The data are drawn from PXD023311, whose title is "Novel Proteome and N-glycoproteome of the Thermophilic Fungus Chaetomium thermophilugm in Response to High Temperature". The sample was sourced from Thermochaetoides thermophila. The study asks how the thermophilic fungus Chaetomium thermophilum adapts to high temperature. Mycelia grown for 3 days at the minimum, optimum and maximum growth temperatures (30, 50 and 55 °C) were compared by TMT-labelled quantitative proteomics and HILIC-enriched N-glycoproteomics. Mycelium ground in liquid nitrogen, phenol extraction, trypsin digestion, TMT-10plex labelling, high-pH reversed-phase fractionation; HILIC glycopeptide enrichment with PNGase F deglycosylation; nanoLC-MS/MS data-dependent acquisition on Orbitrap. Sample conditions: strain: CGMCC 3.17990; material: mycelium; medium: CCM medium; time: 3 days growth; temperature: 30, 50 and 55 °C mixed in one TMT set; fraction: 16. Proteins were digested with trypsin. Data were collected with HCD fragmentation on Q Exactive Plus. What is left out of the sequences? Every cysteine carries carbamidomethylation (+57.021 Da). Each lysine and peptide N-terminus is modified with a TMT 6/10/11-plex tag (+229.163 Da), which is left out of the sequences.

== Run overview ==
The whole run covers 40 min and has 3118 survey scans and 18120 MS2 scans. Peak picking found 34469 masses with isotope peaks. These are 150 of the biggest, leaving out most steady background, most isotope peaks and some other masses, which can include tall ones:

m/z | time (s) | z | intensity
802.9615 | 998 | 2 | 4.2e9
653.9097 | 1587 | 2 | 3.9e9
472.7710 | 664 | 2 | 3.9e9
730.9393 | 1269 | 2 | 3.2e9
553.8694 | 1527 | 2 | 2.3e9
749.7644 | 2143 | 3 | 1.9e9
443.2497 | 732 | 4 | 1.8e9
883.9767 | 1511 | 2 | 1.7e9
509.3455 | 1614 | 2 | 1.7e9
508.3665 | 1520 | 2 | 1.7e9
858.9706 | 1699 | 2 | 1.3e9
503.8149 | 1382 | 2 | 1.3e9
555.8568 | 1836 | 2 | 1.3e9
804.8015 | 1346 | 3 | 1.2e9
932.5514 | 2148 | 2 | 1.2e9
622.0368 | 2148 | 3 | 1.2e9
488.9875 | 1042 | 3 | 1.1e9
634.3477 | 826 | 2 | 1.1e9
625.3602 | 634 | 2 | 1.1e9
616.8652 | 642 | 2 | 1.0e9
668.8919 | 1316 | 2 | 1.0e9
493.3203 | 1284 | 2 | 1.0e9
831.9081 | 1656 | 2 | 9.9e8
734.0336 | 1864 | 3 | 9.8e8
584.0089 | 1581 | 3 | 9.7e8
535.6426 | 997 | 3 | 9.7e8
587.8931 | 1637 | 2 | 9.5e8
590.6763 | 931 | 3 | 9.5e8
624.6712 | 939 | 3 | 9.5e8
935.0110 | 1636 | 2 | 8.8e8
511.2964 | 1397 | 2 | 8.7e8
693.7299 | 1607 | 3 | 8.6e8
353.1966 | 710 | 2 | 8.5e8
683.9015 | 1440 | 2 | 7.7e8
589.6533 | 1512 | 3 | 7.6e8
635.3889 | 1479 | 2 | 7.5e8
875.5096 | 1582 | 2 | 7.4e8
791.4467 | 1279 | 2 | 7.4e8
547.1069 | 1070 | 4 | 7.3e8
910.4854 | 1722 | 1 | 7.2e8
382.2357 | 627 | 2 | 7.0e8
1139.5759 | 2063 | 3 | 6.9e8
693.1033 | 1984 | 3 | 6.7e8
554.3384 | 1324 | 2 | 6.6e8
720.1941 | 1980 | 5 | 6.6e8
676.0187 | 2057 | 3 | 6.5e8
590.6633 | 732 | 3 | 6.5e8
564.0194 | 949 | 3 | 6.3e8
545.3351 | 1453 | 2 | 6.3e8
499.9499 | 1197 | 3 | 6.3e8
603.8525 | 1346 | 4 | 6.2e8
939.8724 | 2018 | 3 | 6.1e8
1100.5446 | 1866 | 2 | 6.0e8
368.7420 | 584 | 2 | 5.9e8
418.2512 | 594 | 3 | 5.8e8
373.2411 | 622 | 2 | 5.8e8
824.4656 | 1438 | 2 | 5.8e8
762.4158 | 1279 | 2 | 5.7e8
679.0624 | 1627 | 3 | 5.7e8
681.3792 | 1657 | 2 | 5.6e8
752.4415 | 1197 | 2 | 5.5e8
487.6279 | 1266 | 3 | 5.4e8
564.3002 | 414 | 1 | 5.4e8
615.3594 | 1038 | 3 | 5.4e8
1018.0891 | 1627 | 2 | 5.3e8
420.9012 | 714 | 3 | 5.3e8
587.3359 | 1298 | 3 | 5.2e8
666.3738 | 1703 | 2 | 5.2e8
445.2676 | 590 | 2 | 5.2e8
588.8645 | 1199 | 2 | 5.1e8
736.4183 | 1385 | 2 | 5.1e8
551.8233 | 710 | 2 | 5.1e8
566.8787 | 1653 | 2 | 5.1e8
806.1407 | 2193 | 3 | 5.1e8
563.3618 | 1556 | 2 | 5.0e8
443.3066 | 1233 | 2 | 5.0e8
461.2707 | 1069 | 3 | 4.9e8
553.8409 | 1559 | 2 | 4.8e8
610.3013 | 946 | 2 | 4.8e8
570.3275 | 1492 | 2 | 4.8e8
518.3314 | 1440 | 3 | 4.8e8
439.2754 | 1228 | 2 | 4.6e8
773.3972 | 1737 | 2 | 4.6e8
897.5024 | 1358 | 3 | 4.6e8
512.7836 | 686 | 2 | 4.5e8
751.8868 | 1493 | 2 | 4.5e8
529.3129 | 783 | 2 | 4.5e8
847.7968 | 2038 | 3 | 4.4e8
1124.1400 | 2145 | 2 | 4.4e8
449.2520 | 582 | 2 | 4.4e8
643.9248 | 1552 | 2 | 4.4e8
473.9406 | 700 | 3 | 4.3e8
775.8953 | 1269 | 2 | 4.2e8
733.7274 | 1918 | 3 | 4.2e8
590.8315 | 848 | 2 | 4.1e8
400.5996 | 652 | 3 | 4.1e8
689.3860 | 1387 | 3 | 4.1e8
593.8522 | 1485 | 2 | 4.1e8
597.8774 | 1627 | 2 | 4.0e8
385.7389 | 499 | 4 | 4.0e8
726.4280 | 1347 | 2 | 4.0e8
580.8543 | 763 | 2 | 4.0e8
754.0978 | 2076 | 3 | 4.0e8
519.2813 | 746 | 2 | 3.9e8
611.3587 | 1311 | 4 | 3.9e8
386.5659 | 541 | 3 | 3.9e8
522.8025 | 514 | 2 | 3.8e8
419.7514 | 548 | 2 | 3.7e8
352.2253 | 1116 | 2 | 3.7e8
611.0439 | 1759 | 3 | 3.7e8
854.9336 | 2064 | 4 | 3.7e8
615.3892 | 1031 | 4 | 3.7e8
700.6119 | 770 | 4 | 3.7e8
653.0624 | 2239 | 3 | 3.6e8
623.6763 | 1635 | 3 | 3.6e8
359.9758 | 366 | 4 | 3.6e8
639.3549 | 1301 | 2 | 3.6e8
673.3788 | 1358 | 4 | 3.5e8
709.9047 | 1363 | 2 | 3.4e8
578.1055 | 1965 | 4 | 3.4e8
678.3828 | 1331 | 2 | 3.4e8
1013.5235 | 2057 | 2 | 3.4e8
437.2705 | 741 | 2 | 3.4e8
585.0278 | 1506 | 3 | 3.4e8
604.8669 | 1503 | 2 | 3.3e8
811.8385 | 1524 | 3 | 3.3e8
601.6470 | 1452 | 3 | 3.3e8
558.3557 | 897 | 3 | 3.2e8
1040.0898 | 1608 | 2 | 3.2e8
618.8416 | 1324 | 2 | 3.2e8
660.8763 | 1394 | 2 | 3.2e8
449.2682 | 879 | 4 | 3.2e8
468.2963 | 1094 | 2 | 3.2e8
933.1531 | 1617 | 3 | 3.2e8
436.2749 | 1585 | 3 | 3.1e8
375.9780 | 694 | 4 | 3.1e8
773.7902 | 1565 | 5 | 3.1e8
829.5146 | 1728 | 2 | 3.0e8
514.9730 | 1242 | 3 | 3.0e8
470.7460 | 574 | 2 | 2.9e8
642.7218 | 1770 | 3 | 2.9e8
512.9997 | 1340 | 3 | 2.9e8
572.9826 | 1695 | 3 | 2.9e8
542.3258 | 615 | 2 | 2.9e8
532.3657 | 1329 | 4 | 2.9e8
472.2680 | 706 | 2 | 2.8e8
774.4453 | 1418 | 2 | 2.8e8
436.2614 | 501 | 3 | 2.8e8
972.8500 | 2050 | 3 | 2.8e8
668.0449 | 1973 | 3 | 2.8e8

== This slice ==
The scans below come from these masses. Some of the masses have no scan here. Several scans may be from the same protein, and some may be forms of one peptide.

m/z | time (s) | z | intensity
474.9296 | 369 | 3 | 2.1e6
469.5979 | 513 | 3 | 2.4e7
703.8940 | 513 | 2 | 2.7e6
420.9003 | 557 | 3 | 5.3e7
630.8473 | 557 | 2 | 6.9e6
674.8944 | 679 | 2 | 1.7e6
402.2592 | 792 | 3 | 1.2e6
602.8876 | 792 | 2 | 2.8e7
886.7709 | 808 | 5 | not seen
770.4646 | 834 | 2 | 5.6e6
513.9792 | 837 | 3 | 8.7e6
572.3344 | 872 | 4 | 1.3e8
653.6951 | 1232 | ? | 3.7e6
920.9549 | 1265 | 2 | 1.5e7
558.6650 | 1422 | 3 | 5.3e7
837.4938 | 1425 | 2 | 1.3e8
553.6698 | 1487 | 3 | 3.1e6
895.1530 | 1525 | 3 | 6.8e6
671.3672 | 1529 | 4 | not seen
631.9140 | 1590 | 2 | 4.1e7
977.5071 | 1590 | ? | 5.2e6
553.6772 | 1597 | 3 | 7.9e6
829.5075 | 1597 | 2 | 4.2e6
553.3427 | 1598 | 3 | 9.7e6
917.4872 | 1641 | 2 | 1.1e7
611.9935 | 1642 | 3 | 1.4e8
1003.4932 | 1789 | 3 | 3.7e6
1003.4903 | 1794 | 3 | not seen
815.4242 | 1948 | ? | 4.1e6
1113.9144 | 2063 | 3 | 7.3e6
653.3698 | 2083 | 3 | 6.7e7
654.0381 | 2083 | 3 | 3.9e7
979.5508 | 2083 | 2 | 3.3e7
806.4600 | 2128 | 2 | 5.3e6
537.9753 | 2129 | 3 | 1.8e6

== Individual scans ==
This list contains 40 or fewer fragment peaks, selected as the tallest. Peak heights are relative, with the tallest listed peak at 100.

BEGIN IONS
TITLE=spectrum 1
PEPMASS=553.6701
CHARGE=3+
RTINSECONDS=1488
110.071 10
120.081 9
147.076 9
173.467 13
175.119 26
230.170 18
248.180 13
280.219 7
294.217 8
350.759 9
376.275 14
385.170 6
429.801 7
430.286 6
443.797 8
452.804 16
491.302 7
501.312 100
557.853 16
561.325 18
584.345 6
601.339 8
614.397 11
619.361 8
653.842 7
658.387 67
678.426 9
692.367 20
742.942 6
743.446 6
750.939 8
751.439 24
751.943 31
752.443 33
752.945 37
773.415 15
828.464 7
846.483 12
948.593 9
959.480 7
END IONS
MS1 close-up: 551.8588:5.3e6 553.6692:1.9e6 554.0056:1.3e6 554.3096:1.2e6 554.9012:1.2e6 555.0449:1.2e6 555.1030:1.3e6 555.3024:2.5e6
Ion assignments: 175.119 (y1 +R) | 658.387 (y5) | 773.415 (y6 +N[+0.9840]) | 294.217 (b1++ +K) | 350.759 (b2++ +L) | 443.797 (b3++ +W) | 501.312 (b4++ +N[+0.9840]) | 557.853 (b5++ +L) | 614.397 (b6++ +I) | 678.426 (b7++ +Q) | 742.942 (b8++ +E) | 230.170 (intact tag) | 743.446 (b8++ isotope)
Sequence: KLWN[+0.9840]LIQER (prob. 99%)

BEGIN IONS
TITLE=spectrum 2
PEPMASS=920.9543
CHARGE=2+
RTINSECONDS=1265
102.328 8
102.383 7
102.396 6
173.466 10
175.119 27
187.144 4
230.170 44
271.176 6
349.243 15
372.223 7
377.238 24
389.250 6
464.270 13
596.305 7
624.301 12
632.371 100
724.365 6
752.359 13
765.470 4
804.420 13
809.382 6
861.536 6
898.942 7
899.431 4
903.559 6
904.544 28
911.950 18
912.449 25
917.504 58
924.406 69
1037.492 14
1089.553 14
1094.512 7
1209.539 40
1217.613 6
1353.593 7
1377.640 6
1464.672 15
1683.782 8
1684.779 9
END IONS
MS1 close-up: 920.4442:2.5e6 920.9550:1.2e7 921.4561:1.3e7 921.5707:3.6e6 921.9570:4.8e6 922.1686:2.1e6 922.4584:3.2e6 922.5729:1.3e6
Ion assignments: 175.119 (y1 +R) | 389.250 (y3 +TL) | 632.371 (y6 +GSV) | 804.420 (y8 +GN[+0.9840]) | 917.504 (y9 +I) | 1089.553 (y11 +GD) | 1217.613 (y12 +Q) | 1377.640 (y13 +C) | 1464.672 (y14 +S) | 377.238 (b1 +F) | 464.270 (b2 +S) | 624.301 (b3 +C) | 752.359 (b4 +Q) | 809.382 (b5 +G) | 924.406 (b6 +D) | 1037.492 (b7 +I) | 1094.512 (b8 +G) | 1209.539 (b9 +N[+0.9840]) | 1353.593 (b11 +GS) | 271.176 (y2-NH3) | 372.223 (y3-NH3) | 349.243 (a1) | 596.305 (a3) | 724.365 (a4) | 911.950 (precursor-H2O++) | 912.449 (precursor-NH3++) | 230.170 (intact tag)
Sequence: FSCQGDIGN[+0.9840]GSVTLR (prob. 99%)

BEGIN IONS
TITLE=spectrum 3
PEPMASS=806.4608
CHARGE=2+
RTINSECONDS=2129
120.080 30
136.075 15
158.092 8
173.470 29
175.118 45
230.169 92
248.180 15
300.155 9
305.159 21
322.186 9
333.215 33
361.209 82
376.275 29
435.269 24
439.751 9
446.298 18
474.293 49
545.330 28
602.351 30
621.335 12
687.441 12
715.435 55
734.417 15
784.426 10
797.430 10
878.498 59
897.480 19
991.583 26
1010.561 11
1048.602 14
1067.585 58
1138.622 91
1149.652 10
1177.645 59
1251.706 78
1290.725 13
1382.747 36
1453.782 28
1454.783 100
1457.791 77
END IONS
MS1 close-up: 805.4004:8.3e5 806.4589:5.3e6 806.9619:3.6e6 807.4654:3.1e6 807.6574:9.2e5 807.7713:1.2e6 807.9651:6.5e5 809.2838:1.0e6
Ion assignments: 175.118 (y1 +R) | 322.186 (y2 +F) | 435.269 (y3 +I) | 621.335 (y5 +GE) | 734.417 (y6 +L) | 897.480 (y7 +Y) | 1010.561 (y8 +L) | 1067.585 (y9 +G) | 1138.622 (y10 +A) | 1251.706 (y11 +I) | 361.209 (b1 +M) | 474.293 (b2 +I) | 545.330 (b3 +A) | 602.351 (b4 +G) | 715.435 (b5 +L) | 878.498 (b6 +Y) | 991.583 (b7 +L) | 1048.602 (b8 +G) | 1177.645 (b9 +E) | 1290.725 (b10 +I) | 158.092 (y1-NH3) | 305.159 (y2-NH3) | 333.215 (a1) | 446.298 (a2) | 687.441 (a5) | 1149.652 (a9) | 300.155 (LGE internal) | 120.080 (F immonium) | 136.075 (Y immonium) | 230.169 (intact tag)
Sequence: MIAGLYLGEIFR (prob. 99%)

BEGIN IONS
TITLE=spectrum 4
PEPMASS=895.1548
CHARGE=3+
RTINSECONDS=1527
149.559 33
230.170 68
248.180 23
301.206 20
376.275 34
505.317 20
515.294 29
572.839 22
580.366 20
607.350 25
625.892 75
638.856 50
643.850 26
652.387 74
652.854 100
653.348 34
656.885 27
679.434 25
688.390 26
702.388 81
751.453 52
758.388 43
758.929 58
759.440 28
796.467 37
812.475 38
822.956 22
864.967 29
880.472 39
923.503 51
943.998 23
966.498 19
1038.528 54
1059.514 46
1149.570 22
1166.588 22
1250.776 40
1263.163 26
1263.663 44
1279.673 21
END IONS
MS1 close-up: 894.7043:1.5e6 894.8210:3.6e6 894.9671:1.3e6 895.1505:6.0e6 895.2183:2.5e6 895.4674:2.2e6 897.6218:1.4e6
Ion assignments: 796.467 (y8) | 1250.776 (y10 +PK) | 625.892 (y10++) | 812.475 (y13++ +MLE) | 301.206 (b1 +A) | 758.388 (b6) | 1059.514 (b9 +VSD) | 943.998 (b14++) | 230.170 (intact tag)
Sequence: AVDAGDVSDMLEPKPAGPSVLR via the M+1 peak (prob. 90%)

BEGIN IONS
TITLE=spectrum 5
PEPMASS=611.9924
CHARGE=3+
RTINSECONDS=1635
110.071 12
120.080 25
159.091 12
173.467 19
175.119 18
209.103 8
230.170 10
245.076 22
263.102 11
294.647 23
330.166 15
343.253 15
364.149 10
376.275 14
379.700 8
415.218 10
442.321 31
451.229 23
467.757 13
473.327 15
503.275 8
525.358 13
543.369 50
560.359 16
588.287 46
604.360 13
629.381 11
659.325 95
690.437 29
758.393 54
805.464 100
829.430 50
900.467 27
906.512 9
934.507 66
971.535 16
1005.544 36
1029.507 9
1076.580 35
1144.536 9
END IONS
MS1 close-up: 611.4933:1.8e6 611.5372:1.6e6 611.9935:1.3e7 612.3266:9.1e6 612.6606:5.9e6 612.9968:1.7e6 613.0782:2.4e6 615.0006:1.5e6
Ion assignments: 175.119 (y1 +R) | 451.229 (y3 +FE) | 588.287 (y4 +H) | 294.647 (y4++) | 659.325 (y5 +A) | 330.166 (y5++) | 758.393 (y6 +V) | 379.700 (y6++) | 829.430 (y7 +A) | 415.218 (y7++) | 900.467 (y8 +A) | 1029.507 (y9 +E) | 1144.536 (y10 +D) | 343.253 (b1 +L) | 442.321 (b2 +V) | 543.369 (b3 +T) | 690.437 (b4 +F) | 805.464 (b5 +D) | 934.507 (b6 +E) | 1005.544 (b7 +A) | 1076.580 (b8 +A) | 525.358 (b3-H2O) | 906.512 (a6) | 209.103 (AH internal) | 245.076 (DE internal) | 263.102 (FD internal) | 364.149 (TFD internal) | 110.071 (H immonium) | 120.080 (F immonium) | 230.170 (intact tag)
Sequence: LVTFDEAAVAHFER (prob. 99%)

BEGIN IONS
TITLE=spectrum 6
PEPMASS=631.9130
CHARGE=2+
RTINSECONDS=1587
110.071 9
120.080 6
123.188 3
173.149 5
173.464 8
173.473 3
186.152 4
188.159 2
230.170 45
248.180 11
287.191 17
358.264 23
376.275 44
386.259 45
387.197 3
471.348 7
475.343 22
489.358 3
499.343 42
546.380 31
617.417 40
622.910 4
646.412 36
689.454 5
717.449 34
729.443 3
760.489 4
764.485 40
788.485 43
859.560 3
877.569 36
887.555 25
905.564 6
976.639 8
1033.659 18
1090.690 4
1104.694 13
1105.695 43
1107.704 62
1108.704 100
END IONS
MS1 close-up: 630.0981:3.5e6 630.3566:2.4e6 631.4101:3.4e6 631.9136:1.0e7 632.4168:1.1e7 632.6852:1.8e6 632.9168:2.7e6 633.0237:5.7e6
Ion assignments: 376.275 (y1 +K) | 475.343 (y2 +V) | 546.380 (y3 +A) | 617.417 (y4 +A) | 764.485 (y5 +F) | 877.569 (y6 +L) | 976.639 (y7 +V) | 287.191 (b1 +G) | 386.259 (b2 +V) | 499.343 (b3 +L) | 646.412 (b4 +F) | 717.449 (b5 +A) | 788.485 (b6 +A) | 887.555 (b7 +V) | 358.264 (a2) | 471.348 (a3) | 689.454 (a5) | 760.489 (a6) | 859.560 (a7) | 622.910 (precursor-H2O++) | 120.080 (F immonium) | 230.170 (intact tag)
Sequence: GVLFAAVK (prob. 99%)

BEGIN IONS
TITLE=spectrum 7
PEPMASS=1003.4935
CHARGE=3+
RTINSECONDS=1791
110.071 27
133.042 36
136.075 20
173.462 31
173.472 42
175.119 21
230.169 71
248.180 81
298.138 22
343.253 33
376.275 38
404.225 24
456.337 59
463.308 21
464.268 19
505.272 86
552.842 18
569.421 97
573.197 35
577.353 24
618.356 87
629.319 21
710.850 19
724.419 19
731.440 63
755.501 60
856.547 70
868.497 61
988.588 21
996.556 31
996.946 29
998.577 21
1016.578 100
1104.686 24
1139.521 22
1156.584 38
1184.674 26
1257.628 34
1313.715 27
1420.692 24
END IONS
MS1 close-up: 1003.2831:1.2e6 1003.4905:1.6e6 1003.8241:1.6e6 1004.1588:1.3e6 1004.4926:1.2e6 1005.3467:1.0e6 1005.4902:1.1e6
Ion assignments: 175.119 (y1 +R) | 404.225 (y3 +TQ) | 505.272 (y4 +T) | 618.356 (y5 +I) | 731.440 (y6 +I) | 868.497 (y7 +H) | 996.556 (y8 +Q) | 1156.584 (y9 +C) | 1257.628 (y10 +T) | 629.319 (y10++) | 1420.692 (y11 +Y) | 710.850 (y11++) | 996.946 (y16++) | 343.253 (b1 +L) | 456.337 (b2 +L) | 569.421 (b3 +L) | 755.501 (b4 +W) | 856.547 (b5 +T) | 1016.578 (b6 +C) | 1184.674 (b8 +PA) | 1313.715 (b9 +E) | 1139.521 (b16++) | 988.588 (a6) | 298.138 (PAE internal) | 573.197 (PAECD internal) | 110.071 (H immonium) | 133.042 (C(cam) immonium) | 136.075 (Y immonium) | 230.169 (intact tag)
Sequence: LLLWTCPAECDYTCQHIITTQR (prob. 99%)

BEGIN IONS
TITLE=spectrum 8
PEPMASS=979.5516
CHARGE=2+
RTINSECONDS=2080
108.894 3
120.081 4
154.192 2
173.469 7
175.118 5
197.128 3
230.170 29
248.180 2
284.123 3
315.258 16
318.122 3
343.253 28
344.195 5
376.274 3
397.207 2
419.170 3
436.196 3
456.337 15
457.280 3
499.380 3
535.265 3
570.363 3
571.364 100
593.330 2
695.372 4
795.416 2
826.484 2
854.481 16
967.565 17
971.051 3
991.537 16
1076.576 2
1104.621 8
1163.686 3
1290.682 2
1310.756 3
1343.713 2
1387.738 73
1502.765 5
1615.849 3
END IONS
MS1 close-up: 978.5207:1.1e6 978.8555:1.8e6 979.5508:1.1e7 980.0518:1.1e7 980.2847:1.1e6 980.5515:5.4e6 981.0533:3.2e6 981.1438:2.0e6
Ion assignments: 175.118 (y1 +R) | 436.196 (y3 +TC) | 535.265 (y4 +V) | 795.416 (y6 +FI) | 991.537 (y8 +PV) | 1104.621 (y9 +I) | 1290.682 (y11 +GE) | 1387.738 (y12 +P) | 1502.765 (y13 +D) | 1615.849 (y14 +L) | 343.253 (b1 +I) | 456.337 (b2 +L) | 571.364 (b3 +D) | 854.481 (b6 +PGE) | 967.565 (b7 +I) | 1163.686 (b9 +PV) | 1310.756 (b10 +F) | 318.122 (y2-NH3) | 419.170 (y3-NH3) | 315.258 (a1) | 826.484 (a6) | 197.128 (PV internal) | 284.123 (PGE internal) | 344.195 (PVF internal) | 397.207 (PGEI internal) | 457.280 (IPVF internal) | 593.330 (PGEIPV internal) | 120.081 (F immonium) | 230.170 (intact tag)
Sequence: ILDPGEIPVFIVTCR (prob. 99%)

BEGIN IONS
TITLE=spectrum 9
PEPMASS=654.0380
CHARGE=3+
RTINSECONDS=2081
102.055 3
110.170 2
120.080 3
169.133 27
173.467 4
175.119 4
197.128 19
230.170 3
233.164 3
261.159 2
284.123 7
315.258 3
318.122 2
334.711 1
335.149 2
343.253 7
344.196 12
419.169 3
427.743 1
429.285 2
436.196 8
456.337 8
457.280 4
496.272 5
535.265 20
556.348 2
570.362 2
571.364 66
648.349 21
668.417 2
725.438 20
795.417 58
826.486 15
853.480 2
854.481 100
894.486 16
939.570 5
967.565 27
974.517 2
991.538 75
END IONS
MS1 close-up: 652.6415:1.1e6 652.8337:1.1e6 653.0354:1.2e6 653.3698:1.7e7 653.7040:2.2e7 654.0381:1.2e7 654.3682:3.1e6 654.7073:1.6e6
Ion assignments: 175.119 (y1 +R) | 335.149 (y2 +C) | 436.196 (y3 +T) | 535.265 (y4 +V) | 648.349 (y5 +I) | 795.417 (y6 +F) | 894.486 (y7 +V) | 991.538 (y8 +P) | 496.272 (y8++) | 343.253 (b1 +I) | 456.337 (b2 +L) | 571.364 (b3 +D) | 668.417 (b4 +P) | 725.438 (b5 +G) | 854.481 (b6 +E) | 967.565 (b7 +I) | 318.122 (y2-NH3) | 419.169 (y3-NH3) | 974.517 (y8-NH3) | 315.258 (a1) | 826.486 (a6) | 939.570 (a7) | 169.133 (PV-CO internal) | 197.128 (PV internal) | 233.164 (FI-CO internal) | 261.159 (FI internal) | 284.123 (PGE internal) | 344.196 (PVF internal) | 457.280 (IPVF internal) | 556.348 (PVFIV internal) | 102.055 (E immonium) | 120.080 (F immonium) | 230.170 (intact tag)
Sequence: ILDPGEIPVFIVTCR via the M+2 peak (prob. 99%)

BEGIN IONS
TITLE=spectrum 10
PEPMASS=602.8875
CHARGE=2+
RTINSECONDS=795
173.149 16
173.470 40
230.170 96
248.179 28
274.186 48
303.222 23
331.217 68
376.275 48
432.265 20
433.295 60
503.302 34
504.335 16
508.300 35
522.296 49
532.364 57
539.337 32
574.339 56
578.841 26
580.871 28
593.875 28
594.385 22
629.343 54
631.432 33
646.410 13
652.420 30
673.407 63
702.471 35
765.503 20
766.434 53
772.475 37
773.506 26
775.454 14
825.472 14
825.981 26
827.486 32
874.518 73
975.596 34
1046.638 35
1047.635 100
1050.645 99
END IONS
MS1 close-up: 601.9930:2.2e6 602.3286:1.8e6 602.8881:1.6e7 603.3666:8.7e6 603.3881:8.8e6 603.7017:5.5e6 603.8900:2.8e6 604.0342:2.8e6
Ion assignments: 376.275 (y1 +K) | 433.295 (y2 +G) | 532.364 (y3 +V) | 631.432 (y4 +V) | 702.471 (y5 +A) | 773.506 (y6 +A) | 331.217 (b1 +T) | 432.265 (b2 +T) | 503.302 (b3 +A) | 574.339 (b4 +A) | 673.407 (b5 +V) | 772.475 (b6 +V) | 303.222 (a1) | 593.875 (precursor-H2O++) | 230.170 (intact tag)
Sequence: TTAAVVGK (prob. 99%)

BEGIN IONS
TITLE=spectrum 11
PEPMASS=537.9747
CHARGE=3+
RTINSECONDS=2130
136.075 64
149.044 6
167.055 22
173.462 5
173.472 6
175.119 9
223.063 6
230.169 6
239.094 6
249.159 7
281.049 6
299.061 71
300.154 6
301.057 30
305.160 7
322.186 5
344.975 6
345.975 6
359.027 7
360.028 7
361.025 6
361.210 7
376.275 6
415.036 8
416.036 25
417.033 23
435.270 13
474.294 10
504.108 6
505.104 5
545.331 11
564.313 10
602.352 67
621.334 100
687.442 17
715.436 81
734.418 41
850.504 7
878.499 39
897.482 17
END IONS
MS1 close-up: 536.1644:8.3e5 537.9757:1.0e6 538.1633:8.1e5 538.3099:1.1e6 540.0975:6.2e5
The same neutral mass as scan 3, at another charge and at about the same time. The peaks in common include that scan's b5, b6, y1, y2, y3, y5, y6 and y7.
Ion assignments: 175.119 (y1 +R) | 322.186 (y2 +F) | 435.270 (y3 +I) | 564.313 (y4 +E) | 621.334 (y5 +G) | 734.418 (y6 +L) | 897.482 (y7 +Y) | 361.210 (b1 +M) | 474.294 (b2 +I) | 545.331 (b3 +A) | 602.352 (b4 +G) | 715.436 (b5 +L) | 878.499 (b6 +Y) | 305.160 (y2-NH3) | 687.442 (a5) | 850.504 (a6) | 300.154 (LGE internal) | 136.075 (Y immonium) | 230.169 (intact tag)
Sequence: MIAGLYLGEIFR (prob. 99%)

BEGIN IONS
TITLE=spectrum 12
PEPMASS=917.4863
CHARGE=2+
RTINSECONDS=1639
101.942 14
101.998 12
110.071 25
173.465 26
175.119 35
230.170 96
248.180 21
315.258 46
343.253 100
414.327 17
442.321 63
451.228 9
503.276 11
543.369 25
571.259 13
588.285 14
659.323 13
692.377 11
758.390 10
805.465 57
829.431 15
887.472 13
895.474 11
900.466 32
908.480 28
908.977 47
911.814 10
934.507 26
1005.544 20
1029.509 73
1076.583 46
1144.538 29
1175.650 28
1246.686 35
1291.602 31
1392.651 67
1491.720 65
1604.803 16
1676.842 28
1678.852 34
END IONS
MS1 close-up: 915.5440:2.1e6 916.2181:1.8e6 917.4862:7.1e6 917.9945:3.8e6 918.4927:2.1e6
The same neutral mass as scan 5, at another charge and at about the same time. Shared peaks include scan 5's y3, y4, y5, y6, y7, y8, y9 and y10.
Ion assignments: 175.119 (y1 +R) | 451.228 (y3 +FE) | 588.285 (y4 +H) | 659.323 (y5 +A) | 758.390 (y6 +V) | 829.431 (y7 +A) | 900.466 (y8 +A) | 1029.509 (y9 +E) | 1144.538 (y10 +D) | 1291.602 (y11 +F) | 1392.651 (y12 +T) | 1491.720 (y13 +V) | 343.253 (b1 +L) | 442.321 (b2 +V) | 543.369 (b3 +T) | 805.465 (b5 +FD) | 934.507 (b6 +E) | 1005.544 (b7 +A) | 1076.583 (b8 +A) | 1175.650 (b9 +V) | 1246.686 (b10 +A) | 692.377 (b11++ +H) | 571.259 (y4-NH3) | 315.258 (a1) | 414.327 (a2) | 908.480 (precursor-H2O++) | 908.977 (precursor-NH3++) | 110.071 (H immonium) | 230.170 (intact tag)
Sequence: LVTFDEAAVAHFER (prob. 99%)

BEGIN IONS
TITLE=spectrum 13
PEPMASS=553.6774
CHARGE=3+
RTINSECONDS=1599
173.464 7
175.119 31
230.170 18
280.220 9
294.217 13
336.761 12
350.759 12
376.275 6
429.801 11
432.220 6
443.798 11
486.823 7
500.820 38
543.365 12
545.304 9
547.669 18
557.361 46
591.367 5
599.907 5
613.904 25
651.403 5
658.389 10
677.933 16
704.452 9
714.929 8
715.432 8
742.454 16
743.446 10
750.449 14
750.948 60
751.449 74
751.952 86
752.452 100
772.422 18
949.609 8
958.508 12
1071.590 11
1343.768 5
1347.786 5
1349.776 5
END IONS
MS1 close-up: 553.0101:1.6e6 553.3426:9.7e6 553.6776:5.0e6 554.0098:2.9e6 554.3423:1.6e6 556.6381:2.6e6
Ion assignments: 175.119 (y1 +R) | 432.220 (y3 +QE) | 545.304 (y4 +I) | 658.389 (y5 +L) | 958.508 (y7 +WN) | 1071.590 (y8 +L) | 294.217 (b1++ +K) | 350.759 (b2++ +L) | 443.798 (b3++ +W) | 500.820 (b4++ +N) | 557.361 (b5++ +L) | 613.904 (b6++ +I) | 677.933 (b7++ +Q) | 742.454 (b8++ +E) | 547.669 (precursor-NH3+++) | 230.170 (intact tag)
Sequence: KLWNLIQER via the M+1 peak (prob. 99%)

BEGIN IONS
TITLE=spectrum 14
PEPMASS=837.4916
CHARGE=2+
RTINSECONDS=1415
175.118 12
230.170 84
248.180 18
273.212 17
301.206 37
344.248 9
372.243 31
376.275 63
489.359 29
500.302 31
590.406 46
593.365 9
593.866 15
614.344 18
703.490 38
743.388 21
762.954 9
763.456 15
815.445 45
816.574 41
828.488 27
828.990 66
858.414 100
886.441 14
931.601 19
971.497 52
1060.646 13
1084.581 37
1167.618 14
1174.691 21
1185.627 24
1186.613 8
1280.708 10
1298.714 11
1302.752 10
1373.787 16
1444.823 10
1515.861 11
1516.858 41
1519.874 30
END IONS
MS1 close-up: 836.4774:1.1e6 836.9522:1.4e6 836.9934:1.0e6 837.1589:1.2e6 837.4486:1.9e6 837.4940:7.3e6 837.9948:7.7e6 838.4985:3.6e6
Ion assignments: 376.275 (y1 +K) | 489.359 (y2 +L) | 590.406 (y3 +T) | 703.490 (y4 +L) | 816.574 (y5 +I) | 931.601 (y6 +D) | 1060.646 (y7 +E) | 1174.691 (y8 +N) | 1302.752 (y9 +Q) | 1373.787 (y10 +A) | 301.206 (b1 +A) | 372.243 (b2 +A) | 500.302 (b3 +Q) | 614.344 (b4 +N) | 743.388 (b5 +E) | 858.414 (b6 +D) | 971.497 (b7 +I) | 1084.581 (b8 +L) | 1185.627 (b9 +T) | 1298.714 (b10 +L) | 1167.618 (b9-H2O) | 1280.708 (b10-H2O) | 273.212 (a1) | 344.248 (a2) | 828.488 (precursor-H2O++) | 230.170 (intact tag)
Sequence: AAQNEDILTLK (prob. 99%)

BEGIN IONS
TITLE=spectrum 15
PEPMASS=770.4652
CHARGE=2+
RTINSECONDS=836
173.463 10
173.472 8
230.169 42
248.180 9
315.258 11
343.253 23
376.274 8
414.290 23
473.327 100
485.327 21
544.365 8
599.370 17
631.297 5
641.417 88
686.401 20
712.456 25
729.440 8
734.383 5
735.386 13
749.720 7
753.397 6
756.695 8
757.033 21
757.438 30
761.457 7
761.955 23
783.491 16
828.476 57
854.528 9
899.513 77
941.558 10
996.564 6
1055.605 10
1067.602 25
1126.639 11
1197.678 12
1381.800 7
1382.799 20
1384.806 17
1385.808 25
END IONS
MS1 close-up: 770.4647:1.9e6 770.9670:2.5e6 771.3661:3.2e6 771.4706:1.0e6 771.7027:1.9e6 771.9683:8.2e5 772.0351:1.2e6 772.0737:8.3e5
Ion assignments: 376.274 (y1 +K) | 473.327 (y2 +P) | 544.365 (y3 +A) | 641.417 (y4 +P) | 712.456 (y5 +A) | 783.491 (y6 +A) | 854.528 (y7 +A) | 941.558 (y8 +S) | 1055.605 (y9 +N) | 1126.639 (y10 +A) | 1197.678 (y11 +A) | 343.253 (b1 +L) | 414.290 (b2 +A) | 485.327 (b3 +A) | 599.370 (b4 +N) | 686.401 (b5 +S) | 757.438 (b6 +A) | 828.476 (b7 +A) | 899.513 (b8 +A) | 996.564 (b9 +P) | 1067.602 (b10 +A) | 315.258 (a1) | 729.440 (a6) | 761.457 (precursor-H2O++) | 761.955 (precursor-NH3++) | 230.169 (intact tag)
Sequence: LAANSAAAPAPK (prob. 99%)

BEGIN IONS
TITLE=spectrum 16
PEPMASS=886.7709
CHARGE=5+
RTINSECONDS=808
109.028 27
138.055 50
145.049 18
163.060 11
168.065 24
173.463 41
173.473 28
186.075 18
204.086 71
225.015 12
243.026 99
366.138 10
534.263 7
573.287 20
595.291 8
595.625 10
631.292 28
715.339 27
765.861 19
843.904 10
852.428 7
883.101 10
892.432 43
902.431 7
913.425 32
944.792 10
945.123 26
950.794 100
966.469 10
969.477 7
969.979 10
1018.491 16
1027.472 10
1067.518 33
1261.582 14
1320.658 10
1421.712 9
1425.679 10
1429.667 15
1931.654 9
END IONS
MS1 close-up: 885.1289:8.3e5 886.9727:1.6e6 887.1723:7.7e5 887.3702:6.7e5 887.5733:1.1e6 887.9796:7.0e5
Ion assignments: none made
Sequence: unassigned

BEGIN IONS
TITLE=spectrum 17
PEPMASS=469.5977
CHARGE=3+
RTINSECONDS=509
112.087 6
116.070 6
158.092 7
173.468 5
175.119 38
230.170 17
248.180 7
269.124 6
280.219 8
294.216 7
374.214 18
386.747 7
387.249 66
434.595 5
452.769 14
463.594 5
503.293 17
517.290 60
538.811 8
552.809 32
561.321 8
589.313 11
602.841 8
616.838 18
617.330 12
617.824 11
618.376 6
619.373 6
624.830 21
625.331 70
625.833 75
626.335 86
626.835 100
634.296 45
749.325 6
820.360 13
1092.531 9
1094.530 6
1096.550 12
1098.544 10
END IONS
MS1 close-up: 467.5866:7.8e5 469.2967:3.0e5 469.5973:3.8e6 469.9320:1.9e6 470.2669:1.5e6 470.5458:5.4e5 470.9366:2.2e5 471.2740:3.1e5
Ion assignments: 175.119 (y1 +R) | 374.214 (y3 +AQ) | 634.296 (y5 +ME) | 749.325 (y6 +D) | 820.360 (y7 +A) | 294.216 (b1++ +K) | 387.249 (b3++ +AD) | 452.769 (b4++ +M) | 517.290 (b5++ +E) | 552.809 (b6++ +A) | 616.838 (b7++ +Q) | 158.092 (y1-NH3) | 463.594 (precursor-H2O+++) | 112.087 (R-NH3 immonium) | 230.170 (intact tag)
Sequence: KADMEAQR (prob. 99%)

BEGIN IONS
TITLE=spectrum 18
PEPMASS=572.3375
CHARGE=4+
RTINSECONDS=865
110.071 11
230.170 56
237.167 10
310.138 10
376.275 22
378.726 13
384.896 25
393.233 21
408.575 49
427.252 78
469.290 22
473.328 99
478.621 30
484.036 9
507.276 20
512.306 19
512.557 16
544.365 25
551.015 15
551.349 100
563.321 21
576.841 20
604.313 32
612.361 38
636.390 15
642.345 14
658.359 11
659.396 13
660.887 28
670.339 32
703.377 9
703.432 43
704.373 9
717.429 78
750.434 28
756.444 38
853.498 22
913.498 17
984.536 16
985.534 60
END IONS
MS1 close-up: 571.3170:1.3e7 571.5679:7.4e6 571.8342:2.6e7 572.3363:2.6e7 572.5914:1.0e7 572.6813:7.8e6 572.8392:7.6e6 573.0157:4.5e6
Ion assignments: 376.275 (y1 +K) | 473.328 (y2 +P) | 237.167 (y2++) | 544.365 (y3 +A) | 659.396 (y4 +D) | 756.444 (y5 +P) | 378.726 (y5++) | 853.498 (y6 +P) | 427.252 (y6++) | 658.359 (b4) | 576.841 (b6++ +HK) | 384.896 (b6+++) | 612.361 (b7++ +A) | 408.575 (b7+++) | 660.887 (b8++ +P) | 717.429 (b9++ +I) | 478.621 (b9+++) | 310.138 (PPD internal) | 110.071 (H immonium) | 230.170 (intact tag)
Sequence: GEELHKAPIPPDAPK (prob. 99%)

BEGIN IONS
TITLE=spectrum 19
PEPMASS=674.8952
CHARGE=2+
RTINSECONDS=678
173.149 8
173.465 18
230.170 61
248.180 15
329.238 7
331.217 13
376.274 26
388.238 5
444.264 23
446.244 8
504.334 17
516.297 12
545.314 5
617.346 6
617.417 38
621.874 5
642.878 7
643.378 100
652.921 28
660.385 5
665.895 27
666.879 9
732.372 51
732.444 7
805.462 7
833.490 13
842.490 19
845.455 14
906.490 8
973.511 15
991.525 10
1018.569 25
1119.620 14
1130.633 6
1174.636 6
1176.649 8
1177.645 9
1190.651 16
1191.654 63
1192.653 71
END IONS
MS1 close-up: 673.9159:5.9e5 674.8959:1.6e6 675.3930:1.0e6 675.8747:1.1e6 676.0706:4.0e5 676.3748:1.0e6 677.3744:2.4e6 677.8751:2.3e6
Ion assignments: 376.274 (y1 +K) | 504.334 (y2 +Q) | 617.417 (y3 +I) | 732.444 (y4 +D) | 833.490 (y5 +T) | 1018.569 (y7 +GQ) | 331.217 (b1 +T) | 388.238 (b2 +G) | 516.297 (b3 +Q) | 617.346 (b4 +T) | 732.372 (b5 +D) | 845.455 (b6 +I) | 973.511 (b7 +Q) | 665.895 (precursor-H2O++) | 230.170 (intact tag)
Sequence: TGQTDIQK (prob. 99%)

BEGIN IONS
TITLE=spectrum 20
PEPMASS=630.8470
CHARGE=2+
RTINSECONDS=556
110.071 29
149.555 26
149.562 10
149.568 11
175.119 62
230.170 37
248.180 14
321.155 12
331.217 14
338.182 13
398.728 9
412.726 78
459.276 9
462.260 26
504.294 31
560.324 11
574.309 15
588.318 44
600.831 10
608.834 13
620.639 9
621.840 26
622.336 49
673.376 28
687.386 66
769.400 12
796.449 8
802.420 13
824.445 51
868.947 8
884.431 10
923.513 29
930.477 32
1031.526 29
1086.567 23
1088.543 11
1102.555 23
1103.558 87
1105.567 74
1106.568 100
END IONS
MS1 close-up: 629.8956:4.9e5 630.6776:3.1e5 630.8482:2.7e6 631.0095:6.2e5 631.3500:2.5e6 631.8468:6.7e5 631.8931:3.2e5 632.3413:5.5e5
Ion assignments: 175.119 (y1 +R) | 338.182 (y2 +Y) | 574.309 (y4 +HV) | 673.376 (y5 +V) | 802.420 (y6 +E) | 930.477 (y7 +Q) | 331.217 (b1 +T) | 459.276 (b2 +Q) | 588.318 (b3 +E) | 687.386 (b4 +V) | 824.445 (b5 +H) | 412.726 (b5++) | 923.513 (b6 +V) | 462.260 (b6++) | 1086.567 (b7 +Y) | 321.155 (y2-NH3) | 560.324 (a3) | 796.449 (a5) | 621.840 (precursor-H2O++) | 622.336 (precursor-NH3++) | 110.071 (H immonium) | 230.170 (intact tag)
Sequence: TQEVHVYR (prob. 99%)

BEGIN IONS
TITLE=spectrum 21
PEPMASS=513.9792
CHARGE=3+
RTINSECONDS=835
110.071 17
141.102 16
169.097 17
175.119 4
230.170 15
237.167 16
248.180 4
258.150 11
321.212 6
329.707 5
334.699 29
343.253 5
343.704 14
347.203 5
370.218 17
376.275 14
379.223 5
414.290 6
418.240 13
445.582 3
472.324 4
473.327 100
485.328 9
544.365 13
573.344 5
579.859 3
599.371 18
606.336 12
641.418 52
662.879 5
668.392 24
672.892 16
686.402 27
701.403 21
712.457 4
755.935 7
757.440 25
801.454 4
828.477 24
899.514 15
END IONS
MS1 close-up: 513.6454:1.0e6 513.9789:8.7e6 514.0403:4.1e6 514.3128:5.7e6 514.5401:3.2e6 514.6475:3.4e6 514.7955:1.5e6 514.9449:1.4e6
Same neutral mass as scan 15, in a different charge state and at about the same time. The peaks in common include that scan's b6, b7, b8, y1, y2, y3, y4 and y5.
Ion assignments: 376.275 (y1 +K) | 473.327 (y2 +P) | 237.167 (y2++) | 544.365 (y3 +A) | 641.418 (y4 +P) | 321.212 (y4++) | 712.457 (y5 +A) | 343.253 (b1 +L) | 414.290 (b2 +A) | 485.328 (b3 +A) | 599.371 (b4 +N) | 686.402 (b5 +S) | 757.440 (b6 +A) | 828.477 (b7 +A) | 899.514 (b8 +A) | 668.392 (b5-H2O) | 141.102 (AP-CO internal) | 169.097 (AP internal) | 230.170 (intact tag)
Sequence: LAANSAAAPAPK (prob. 99%)

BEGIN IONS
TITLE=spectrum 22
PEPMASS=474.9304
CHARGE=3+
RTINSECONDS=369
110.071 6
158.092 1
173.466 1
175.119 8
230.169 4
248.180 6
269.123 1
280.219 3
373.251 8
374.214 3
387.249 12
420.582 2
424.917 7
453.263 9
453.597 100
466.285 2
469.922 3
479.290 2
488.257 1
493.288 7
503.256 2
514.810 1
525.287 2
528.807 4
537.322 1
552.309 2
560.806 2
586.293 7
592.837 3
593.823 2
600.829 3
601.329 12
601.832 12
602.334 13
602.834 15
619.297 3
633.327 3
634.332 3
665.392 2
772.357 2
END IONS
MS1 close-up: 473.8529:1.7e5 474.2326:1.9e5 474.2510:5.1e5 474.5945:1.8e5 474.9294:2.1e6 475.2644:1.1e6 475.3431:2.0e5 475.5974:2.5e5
Against scan 17, this peptide measures about 16.00 Da heavier. Shared peaks include scan 17's b3++, y1 and y3. Moved by the same mass, divided by the ion's charge: scan 17's b5++ to 525.287, b6++ to 560.806.
Ion assignments: 175.119 (y1 +R) | 374.214 (y3 +AQ) | 503.256 (y4 +E) | 387.249 (b3++ +KAD) | 525.287 (b5++ +M[+15.9949]E) | 560.806 (b6++ +A) | 158.092 (y1-NH3) | 586.293 (y5-CH4SO) | 772.357 (y7-CH4SO) | 453.597 (precursor-CH4SO+++) | 230.169 (intact tag)
Sequence: KADM[+15.9949]EAQR (prob. 90%)

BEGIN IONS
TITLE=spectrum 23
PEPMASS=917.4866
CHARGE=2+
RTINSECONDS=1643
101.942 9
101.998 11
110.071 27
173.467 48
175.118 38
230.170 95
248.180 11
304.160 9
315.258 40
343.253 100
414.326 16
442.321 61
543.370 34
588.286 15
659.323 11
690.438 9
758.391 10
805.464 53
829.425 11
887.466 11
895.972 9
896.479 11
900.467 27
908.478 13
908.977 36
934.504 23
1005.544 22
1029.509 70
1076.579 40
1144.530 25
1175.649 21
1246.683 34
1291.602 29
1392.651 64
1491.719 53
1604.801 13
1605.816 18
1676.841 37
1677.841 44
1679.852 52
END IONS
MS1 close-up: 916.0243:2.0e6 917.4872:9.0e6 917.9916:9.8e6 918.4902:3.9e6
The same precursor as scan 12 and at about the same time. Shared peaks include scan 12's y6, y7, y8, y9, y10, y11, y12 and y13.
Ion assignments: 175.118 (y1 +R) | 304.160 (y2 +E) | 588.286 (y4 +HF) | 659.323 (y5 +A) | 758.391 (y6 +V) | 829.425 (y7 +A) | 900.467 (y8 +A) | 1029.509 (y9 +E) | 1144.530 (y10 +D) | 1291.602 (y11 +F) | 1392.651 (y12 +T) | 1491.719 (y13 +V) | 343.253 (b1 +L) | 442.321 (b2 +V) | 543.370 (b3 +T) | 690.438 (b4 +F) | 805.464 (b5 +D) | 934.504 (b6 +E) | 1005.544 (b7 +A) | 1076.579 (b8 +A) | 1175.649 (b9 +V) | 1246.683 (b10 +A) | 315.258 (a1) | 414.326 (a2) | 908.478 (precursor-H2O++) | 908.977 (precursor-NH3++) | 110.071 (H immonium) | 230.170 (intact tag)
Sequence: LVTFDEAAVAHFER (prob. 99%)

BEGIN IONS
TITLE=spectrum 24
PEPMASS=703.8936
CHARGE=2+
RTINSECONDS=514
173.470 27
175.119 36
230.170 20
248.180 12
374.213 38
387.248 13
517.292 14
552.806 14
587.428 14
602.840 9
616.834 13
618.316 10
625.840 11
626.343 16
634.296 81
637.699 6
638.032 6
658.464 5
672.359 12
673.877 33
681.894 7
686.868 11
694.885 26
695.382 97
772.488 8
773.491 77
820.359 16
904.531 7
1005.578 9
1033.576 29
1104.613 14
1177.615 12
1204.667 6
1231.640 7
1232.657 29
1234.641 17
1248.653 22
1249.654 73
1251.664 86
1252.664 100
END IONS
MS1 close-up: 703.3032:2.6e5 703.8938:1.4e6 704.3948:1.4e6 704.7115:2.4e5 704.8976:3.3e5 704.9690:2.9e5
Same neutral mass as scan 17, in a different charge state and at about the same time. Recurring here: that scan's b5++, b6++, b7++, y1, y3, y5 and y7.
Ion assignments: 175.119 (y1 +R) | 374.213 (y3 +AQ) | 634.296 (y5 +ME) | 820.359 (y7 +AD) | 587.428 (b1 +K) | 658.464 (b2 +A) | 773.491 (b3 +D) | 904.531 (b4 +M) | 1033.576 (b5 +E) | 517.292 (b5++) | 1104.613 (b6 +A) | 552.806 (b6++) | 1232.657 (b7 +Q) | 616.834 (b7++) | 1005.578 (a5) | 1204.667 (a7) | 694.885 (precursor-H2O++) | 695.382 (precursor-NH3++) | 230.170 (intact tag)
Sequence: KADMEAQR (prob. 99%)

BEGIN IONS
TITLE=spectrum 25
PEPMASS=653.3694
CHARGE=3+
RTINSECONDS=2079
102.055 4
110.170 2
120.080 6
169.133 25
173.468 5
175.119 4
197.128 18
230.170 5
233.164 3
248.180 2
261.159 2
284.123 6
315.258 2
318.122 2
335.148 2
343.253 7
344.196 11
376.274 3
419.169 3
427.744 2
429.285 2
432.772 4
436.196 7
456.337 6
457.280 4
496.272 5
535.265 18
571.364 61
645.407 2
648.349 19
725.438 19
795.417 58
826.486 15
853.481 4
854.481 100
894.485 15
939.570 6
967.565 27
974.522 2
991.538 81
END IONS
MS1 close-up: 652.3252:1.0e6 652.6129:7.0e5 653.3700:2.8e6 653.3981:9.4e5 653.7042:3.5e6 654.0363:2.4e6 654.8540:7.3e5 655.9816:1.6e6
The same neutral mass as scan 8, in a different charge state and at about the same time. Shared peaks include scan 8's b3, b6, b7, y1, y3, y4, y6 and y8.
Ion assignments: 175.119 (y1 +R) | 335.148 (y2 +C) | 436.196 (y3 +T) | 535.265 (y4 +V) | 648.349 (y5 +I) | 795.417 (y6 +F) | 894.485 (y7 +V) | 991.538 (y8 +P) | 496.272 (y8++) | 343.253 (b1 +I) | 456.337 (b2 +L) | 571.364 (b3 +D) | 725.438 (b5 +PG) | 854.481 (b6 +E) | 967.565 (b7 +I) | 318.122 (y2-NH3) | 419.169 (y3-NH3) | 315.258 (a1) | 826.486 (a6) | 939.570 (a7) | 169.133 (PV-CO internal) | 197.128 (PV internal) | 233.164 (FI-CO internal) | 261.159 (FI internal) | 284.123 (PGE internal) | 344.196 (PVF internal) | 457.280 (IPVF internal) | 102.055 (E immonium) | 120.080 (F immonium) | 230.170 (intact tag)
Sequence: ILDPGEIPVFIVTCR (prob. 99%)

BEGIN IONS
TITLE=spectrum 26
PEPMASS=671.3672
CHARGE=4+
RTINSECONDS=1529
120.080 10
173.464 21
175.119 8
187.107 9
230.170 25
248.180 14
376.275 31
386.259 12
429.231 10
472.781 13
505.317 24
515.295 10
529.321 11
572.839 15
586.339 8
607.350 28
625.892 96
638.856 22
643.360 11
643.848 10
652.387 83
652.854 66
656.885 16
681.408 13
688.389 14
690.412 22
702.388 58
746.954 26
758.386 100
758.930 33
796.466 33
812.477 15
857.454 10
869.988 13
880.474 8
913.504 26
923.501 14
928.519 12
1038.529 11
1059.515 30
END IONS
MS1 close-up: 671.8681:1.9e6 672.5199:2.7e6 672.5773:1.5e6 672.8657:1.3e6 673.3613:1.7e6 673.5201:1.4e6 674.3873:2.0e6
Ion assignments: 175.119 (y1 +R) | 796.466 (y8) | 625.892 (y10++ +PK) | 690.412 (y11++ +E) | 746.954 (y12++ +L) | 812.477 (y13++ +M) | 869.988 (y14++ +D) | 913.504 (y15++ +S) | 586.339 (b4) | 643.360 (b5 +G) | 758.386 (b6 +D) | 857.454 (b7 +V) | 1059.515 (b9 +SD) | 681.408 (y7-H2O) | 187.107 (VS internal) | 230.170 (intact tag)
Sequence: AVDAGDVSDMLEPKPAGPSVLR (prob. 99%)

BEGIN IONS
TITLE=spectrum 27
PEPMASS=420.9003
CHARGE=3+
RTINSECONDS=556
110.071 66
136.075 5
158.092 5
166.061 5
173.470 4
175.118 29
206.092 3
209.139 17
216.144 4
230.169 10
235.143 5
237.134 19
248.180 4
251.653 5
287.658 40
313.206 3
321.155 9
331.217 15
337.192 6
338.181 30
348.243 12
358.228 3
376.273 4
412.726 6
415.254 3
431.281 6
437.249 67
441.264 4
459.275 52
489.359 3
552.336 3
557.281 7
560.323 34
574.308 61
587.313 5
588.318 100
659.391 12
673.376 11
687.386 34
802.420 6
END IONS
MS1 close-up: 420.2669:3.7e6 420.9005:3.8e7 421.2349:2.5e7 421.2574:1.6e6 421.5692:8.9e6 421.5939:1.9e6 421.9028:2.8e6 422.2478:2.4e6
The same neutral mass as scan 20, at another charge and at about the same time. The peaks in common include scan 20's b3, b4, b5++, y1, y2, y4, y5 and y6.
Ion assignments: 175.118 (y1 +R) | 338.181 (y2 +Y) | 437.249 (y3 +V) | 574.308 (y4 +H) | 287.658 (y4++) | 673.376 (y5 +V) | 337.192 (y5++) | 802.420 (y6 +E) | 331.217 (b1 +T) | 459.275 (b2 +Q) | 588.318 (b3 +E) | 687.386 (b4 +V) | 412.726 (b5++ +H) | 158.092 (y1-NH3) | 321.155 (y2-NH3) | 557.281 (y4-NH3) | 441.264 (b2-H2O) | 431.281 (a2) | 560.323 (a3) | 659.391 (a4) | 209.139 (VH-CO internal) | 237.134 (VH internal) | 110.071 (H immonium) | 136.075 (Y immonium) | 230.169 (intact tag)
Sequence: TQEVHVYR (prob. 99%)

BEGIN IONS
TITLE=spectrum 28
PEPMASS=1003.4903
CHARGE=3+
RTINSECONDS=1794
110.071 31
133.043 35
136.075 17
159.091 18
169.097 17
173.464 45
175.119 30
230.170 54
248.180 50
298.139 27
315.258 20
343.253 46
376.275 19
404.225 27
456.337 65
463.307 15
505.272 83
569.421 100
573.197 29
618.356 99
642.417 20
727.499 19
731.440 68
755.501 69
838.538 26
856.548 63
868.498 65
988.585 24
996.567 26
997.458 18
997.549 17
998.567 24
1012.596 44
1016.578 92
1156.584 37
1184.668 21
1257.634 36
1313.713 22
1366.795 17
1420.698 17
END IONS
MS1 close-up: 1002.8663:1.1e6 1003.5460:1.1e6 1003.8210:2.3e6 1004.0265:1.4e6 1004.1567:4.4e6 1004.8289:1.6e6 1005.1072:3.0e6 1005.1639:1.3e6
The same precursor as scan 7 and at about the same time. Recurring here: scan 7's y3, y4, y5, y6, y7, y9, y10 and y11.
Ion assignments: 175.119 (y1 +R) | 404.225 (y3 +TQ) | 505.272 (y4 +T) | 618.356 (y5 +I) | 731.440 (y6 +I) | 868.498 (y7 +H) | 1156.584 (y9 +CQ) | 1257.634 (y10 +T) | 1420.698 (y11 +Y) | 343.253 (b1 +L) | 456.337 (b2 +L) | 569.421 (b3 +L) | 755.501 (b4 +W) | 856.548 (b5 +T) | 1016.578 (b6 +C) | 1184.668 (b8 +PA) | 1313.713 (b9 +E) | 838.538 (b5-H2O) | 998.567 (b6-H2O) | 315.258 (a1) | 988.585 (a6) | 169.097 (PA internal) | 298.139 (PAE internal) | 573.197 (PAECD internal) | 110.071 (H immonium) | 133.043 (C(cam) immonium) | 136.075 (Y immonium) | 159.091 (W immonium) | 230.170 (intact tag)
Sequence: LLLWTCPAECDYTCQHIITTQR (prob. 99%)

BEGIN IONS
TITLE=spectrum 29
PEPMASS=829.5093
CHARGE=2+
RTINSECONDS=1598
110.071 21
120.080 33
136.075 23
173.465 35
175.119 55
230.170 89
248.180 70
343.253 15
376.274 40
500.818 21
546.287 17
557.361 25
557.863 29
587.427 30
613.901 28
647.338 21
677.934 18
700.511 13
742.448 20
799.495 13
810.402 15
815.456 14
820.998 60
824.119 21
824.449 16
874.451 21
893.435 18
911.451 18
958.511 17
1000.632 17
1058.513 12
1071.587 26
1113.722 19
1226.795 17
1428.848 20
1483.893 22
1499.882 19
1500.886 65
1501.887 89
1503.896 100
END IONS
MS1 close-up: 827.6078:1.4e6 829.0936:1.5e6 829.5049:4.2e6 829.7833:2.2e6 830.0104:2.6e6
Compared with scan 1, this peptide measures about 0.98 Da lighter. Shared peaks include that scan's y1. Moved by the same mass, divided by the ion's charge: scan 1's b4++ to 500.818, b5++ to 557.361, b6++ to 613.901, b7++ to 677.934, b8++ to 742.448.
Ion assignments: 175.119 (y1 +R) | 958.511 (y7) | 1071.587 (y8 +L) | 587.427 (b1 +K) | 700.511 (b2 +L) | 1000.632 (b4 +WN) | 500.818 (b4++) | 1113.722 (b5 +L) | 557.361 (b5++) | 1226.795 (b6 +I) | 613.901 (b6++) | 677.934 (b7++ +Q) | 1483.893 (b8 +E) | 742.448 (b8++) | 820.998 (precursor-NH3++) | 230.170 (intact tag) | 557.863 (b5++ isotope)
Sequence: KLWNLIQER (prob. 99%)

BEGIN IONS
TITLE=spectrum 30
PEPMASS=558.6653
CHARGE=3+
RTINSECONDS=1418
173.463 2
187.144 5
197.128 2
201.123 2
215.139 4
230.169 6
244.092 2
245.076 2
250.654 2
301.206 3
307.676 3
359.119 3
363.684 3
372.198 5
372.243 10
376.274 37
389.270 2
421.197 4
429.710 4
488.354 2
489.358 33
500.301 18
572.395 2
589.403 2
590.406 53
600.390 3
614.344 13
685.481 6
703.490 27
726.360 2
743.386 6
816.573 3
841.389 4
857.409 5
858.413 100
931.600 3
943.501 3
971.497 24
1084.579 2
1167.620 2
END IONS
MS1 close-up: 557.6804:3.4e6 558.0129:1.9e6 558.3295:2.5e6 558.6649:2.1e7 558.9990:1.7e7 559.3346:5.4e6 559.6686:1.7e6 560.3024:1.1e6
The same neutral mass as scan 14, in a different charge state and at about the same time. Recurring here: scan 14's b7, b8, y1, y2, y3, y4, y5 and y6.
Ion assignments: 376.274 (y1 +K) | 489.358 (y2 +L) | 590.406 (y3 +T) | 703.490 (y4 +L) | 816.573 (y5 +I) | 931.600 (y6 +D) | 301.206 (b1 +A) | 372.243 (b2 +A) | 500.301 (b3 +Q) | 614.344 (b4 +N) | 743.386 (b5 +E) | 858.413 (b6 +D) | 971.497 (b7 +I) | 1084.579 (b8 +L) | 572.395 (y3-H2O) | 685.481 (y4-H2O) | 726.360 (b5-NH3) | 841.389 (b6-NH3) | 1167.620 (b9-H2O) | 943.501 (a7) | 187.144 (LT-CO internal) | 197.128 (LT-H2O internal) | 215.139 (LT internal) | 244.092 (NE internal) | 245.076 (ED internal) | 359.119 (NED internal) | 230.169 (intact tag)
Sequence: AAQNEDILTLK (prob. 99%)

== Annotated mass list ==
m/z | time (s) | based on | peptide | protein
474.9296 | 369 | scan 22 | KADM[+15.9949]EAQR | Uncharacterized protein (G0SEY3)
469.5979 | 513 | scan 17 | KADMEAQR | Uncharacterized protein (G0SEY3)
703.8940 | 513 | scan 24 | KADMEAQR | Uncharacterized protein (G0SEY3)
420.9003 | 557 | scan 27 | TQEVHVYR | Mitochondrial import inner membrane translocase subunit TIM44 (G0SC98)
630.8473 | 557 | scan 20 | TQEVHVYR | Mitochondrial import inner membrane translocase subunit TIM44 (G0SC98)
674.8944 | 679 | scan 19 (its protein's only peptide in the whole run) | TGQTDIQK | Putative rab guanyl-nucleotide exchange factor (G0RXR6) (rests on one peptide)
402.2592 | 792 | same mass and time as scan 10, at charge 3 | TTAAVVGK | Mitochondrial import inner membrane translocase subunit TIM44 (G0SC98)
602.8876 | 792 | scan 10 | TTAAVVGK | Mitochondrial import inner membrane translocase subunit TIM44 (G0SC98)
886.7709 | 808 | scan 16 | unassigned | -
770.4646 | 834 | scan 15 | LAANSAAAPAPK | Uncharacterized protein (G0SEY3)
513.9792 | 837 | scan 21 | LAANSAAAPAPK | Uncharacterized protein (G0SEY3)
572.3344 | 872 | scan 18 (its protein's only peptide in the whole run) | GEELHKAPIPPDAPK | Methyltransferase-like protein (G0SCT5) (rests on one peptide)
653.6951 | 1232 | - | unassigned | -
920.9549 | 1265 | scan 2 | FSCQGDIGN[+0.9840]GSVTLR | CTHT_0061010
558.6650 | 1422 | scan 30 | AAQNEDILTLK | CTHT_0061010
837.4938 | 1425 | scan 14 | AAQNEDILTLK | CTHT_0061010
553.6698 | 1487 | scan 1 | KLWN[+0.9840]LIQER | Isocitrate lyase (G0S0P9)
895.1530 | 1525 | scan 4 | AVDAGDVSDMLEPKPAGPSVLR via the M+1 peak | Uncharacterized protein (G0SEY3)
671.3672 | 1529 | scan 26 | AVDAGDVSDMLEPKPAGPSVLR | Uncharacterized protein (G0SEY3)
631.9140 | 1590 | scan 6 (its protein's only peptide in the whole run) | GVLFAAVK | 3'(2'),5'-bisphosphate nucleotidase (G0S8U6) (rests on one peptide)
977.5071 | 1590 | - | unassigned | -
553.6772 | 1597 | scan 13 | KLWNLIQER via the M+1 peak | Isocitrate lyase (G0S0P9)
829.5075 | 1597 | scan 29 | KLWNLIQER | Isocitrate lyase (G0S0P9)
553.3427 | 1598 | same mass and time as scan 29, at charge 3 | KLWNLIQER | Isocitrate lyase (G0S0P9)
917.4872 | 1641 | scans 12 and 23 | LVTFDEAAVAHFER | Isocitrate lyase (G0S0P9)
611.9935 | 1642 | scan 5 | LVTFDEAAVAHFER | Isocitrate lyase (G0S0P9)
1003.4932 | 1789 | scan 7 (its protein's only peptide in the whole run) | LLLWTCPAECDYTCQHIITTQR | Post-GPI attachment to proteins factor 3 (G0SBS4) (rests on one peptide)
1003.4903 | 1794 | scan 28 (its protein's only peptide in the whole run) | LLLWTCPAECDYTCQHIITTQR | Post-GPI attachment to proteins factor 3 (G0SBS4) (rests on one peptide)
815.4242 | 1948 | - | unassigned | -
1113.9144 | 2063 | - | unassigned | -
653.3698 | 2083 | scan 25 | ILDPGEIPVFIVTCR | Mitochondrial import inner membrane translocase subunit TIM44 (G0SC98)
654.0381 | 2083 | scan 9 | ILDPGEIPVFIVTCR via the M+2 peak | Mitochondrial import inner membrane translocase subunit TIM44 (G0SC98)
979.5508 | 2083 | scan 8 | ILDPGEIPVFIVTCR | Mitochondrial import inner membrane translocase subunit TIM44 (G0SC98)
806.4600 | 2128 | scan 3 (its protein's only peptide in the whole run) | MIAGLYLGEIFR | Phosphotransferase (G0SCG9) (rests on one peptide)
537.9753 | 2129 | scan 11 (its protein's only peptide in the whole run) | MIAGLYLGEIFR | Phosphotransferase (G0SCG9) (rests on one peptide)

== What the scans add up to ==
- Scans 1, 5, 12, 13, 23 and 29: 2 peptides of Isocitrate lyase (CTHT_0010800, G0S0P9, Chaetomium thermophilum). These scans cover residues 84-92 and 331-344 of its 566 residues.
- Scans 2, 14 and 30: 2 peptides of Proliferating cell nuclear antigen (CTHT_0061010, G0SF70, Chaetomium thermophilum). These scans cover residues 81-91 and 169-183 of its 259 residues.
- Scans 4, 15, 17, 21, 22, 24 and 26: 3 peptides of Uncharacterized protein (CTHT_0060120, G0SEY3, Chaetomium thermophilum). These scans cover residues 171-192, 240-247 and 390-401 of its 432 residues.
- Scans 8, 9, 10, 20, 25 and 27: 3 peptides of Mitochondrial import inner membrane translocase subunit TIM44 (CTHT_0056450, G0SC98, Chaetomium thermophilum). These scans cover residues 203-210 and 448-470 of its 522 residues.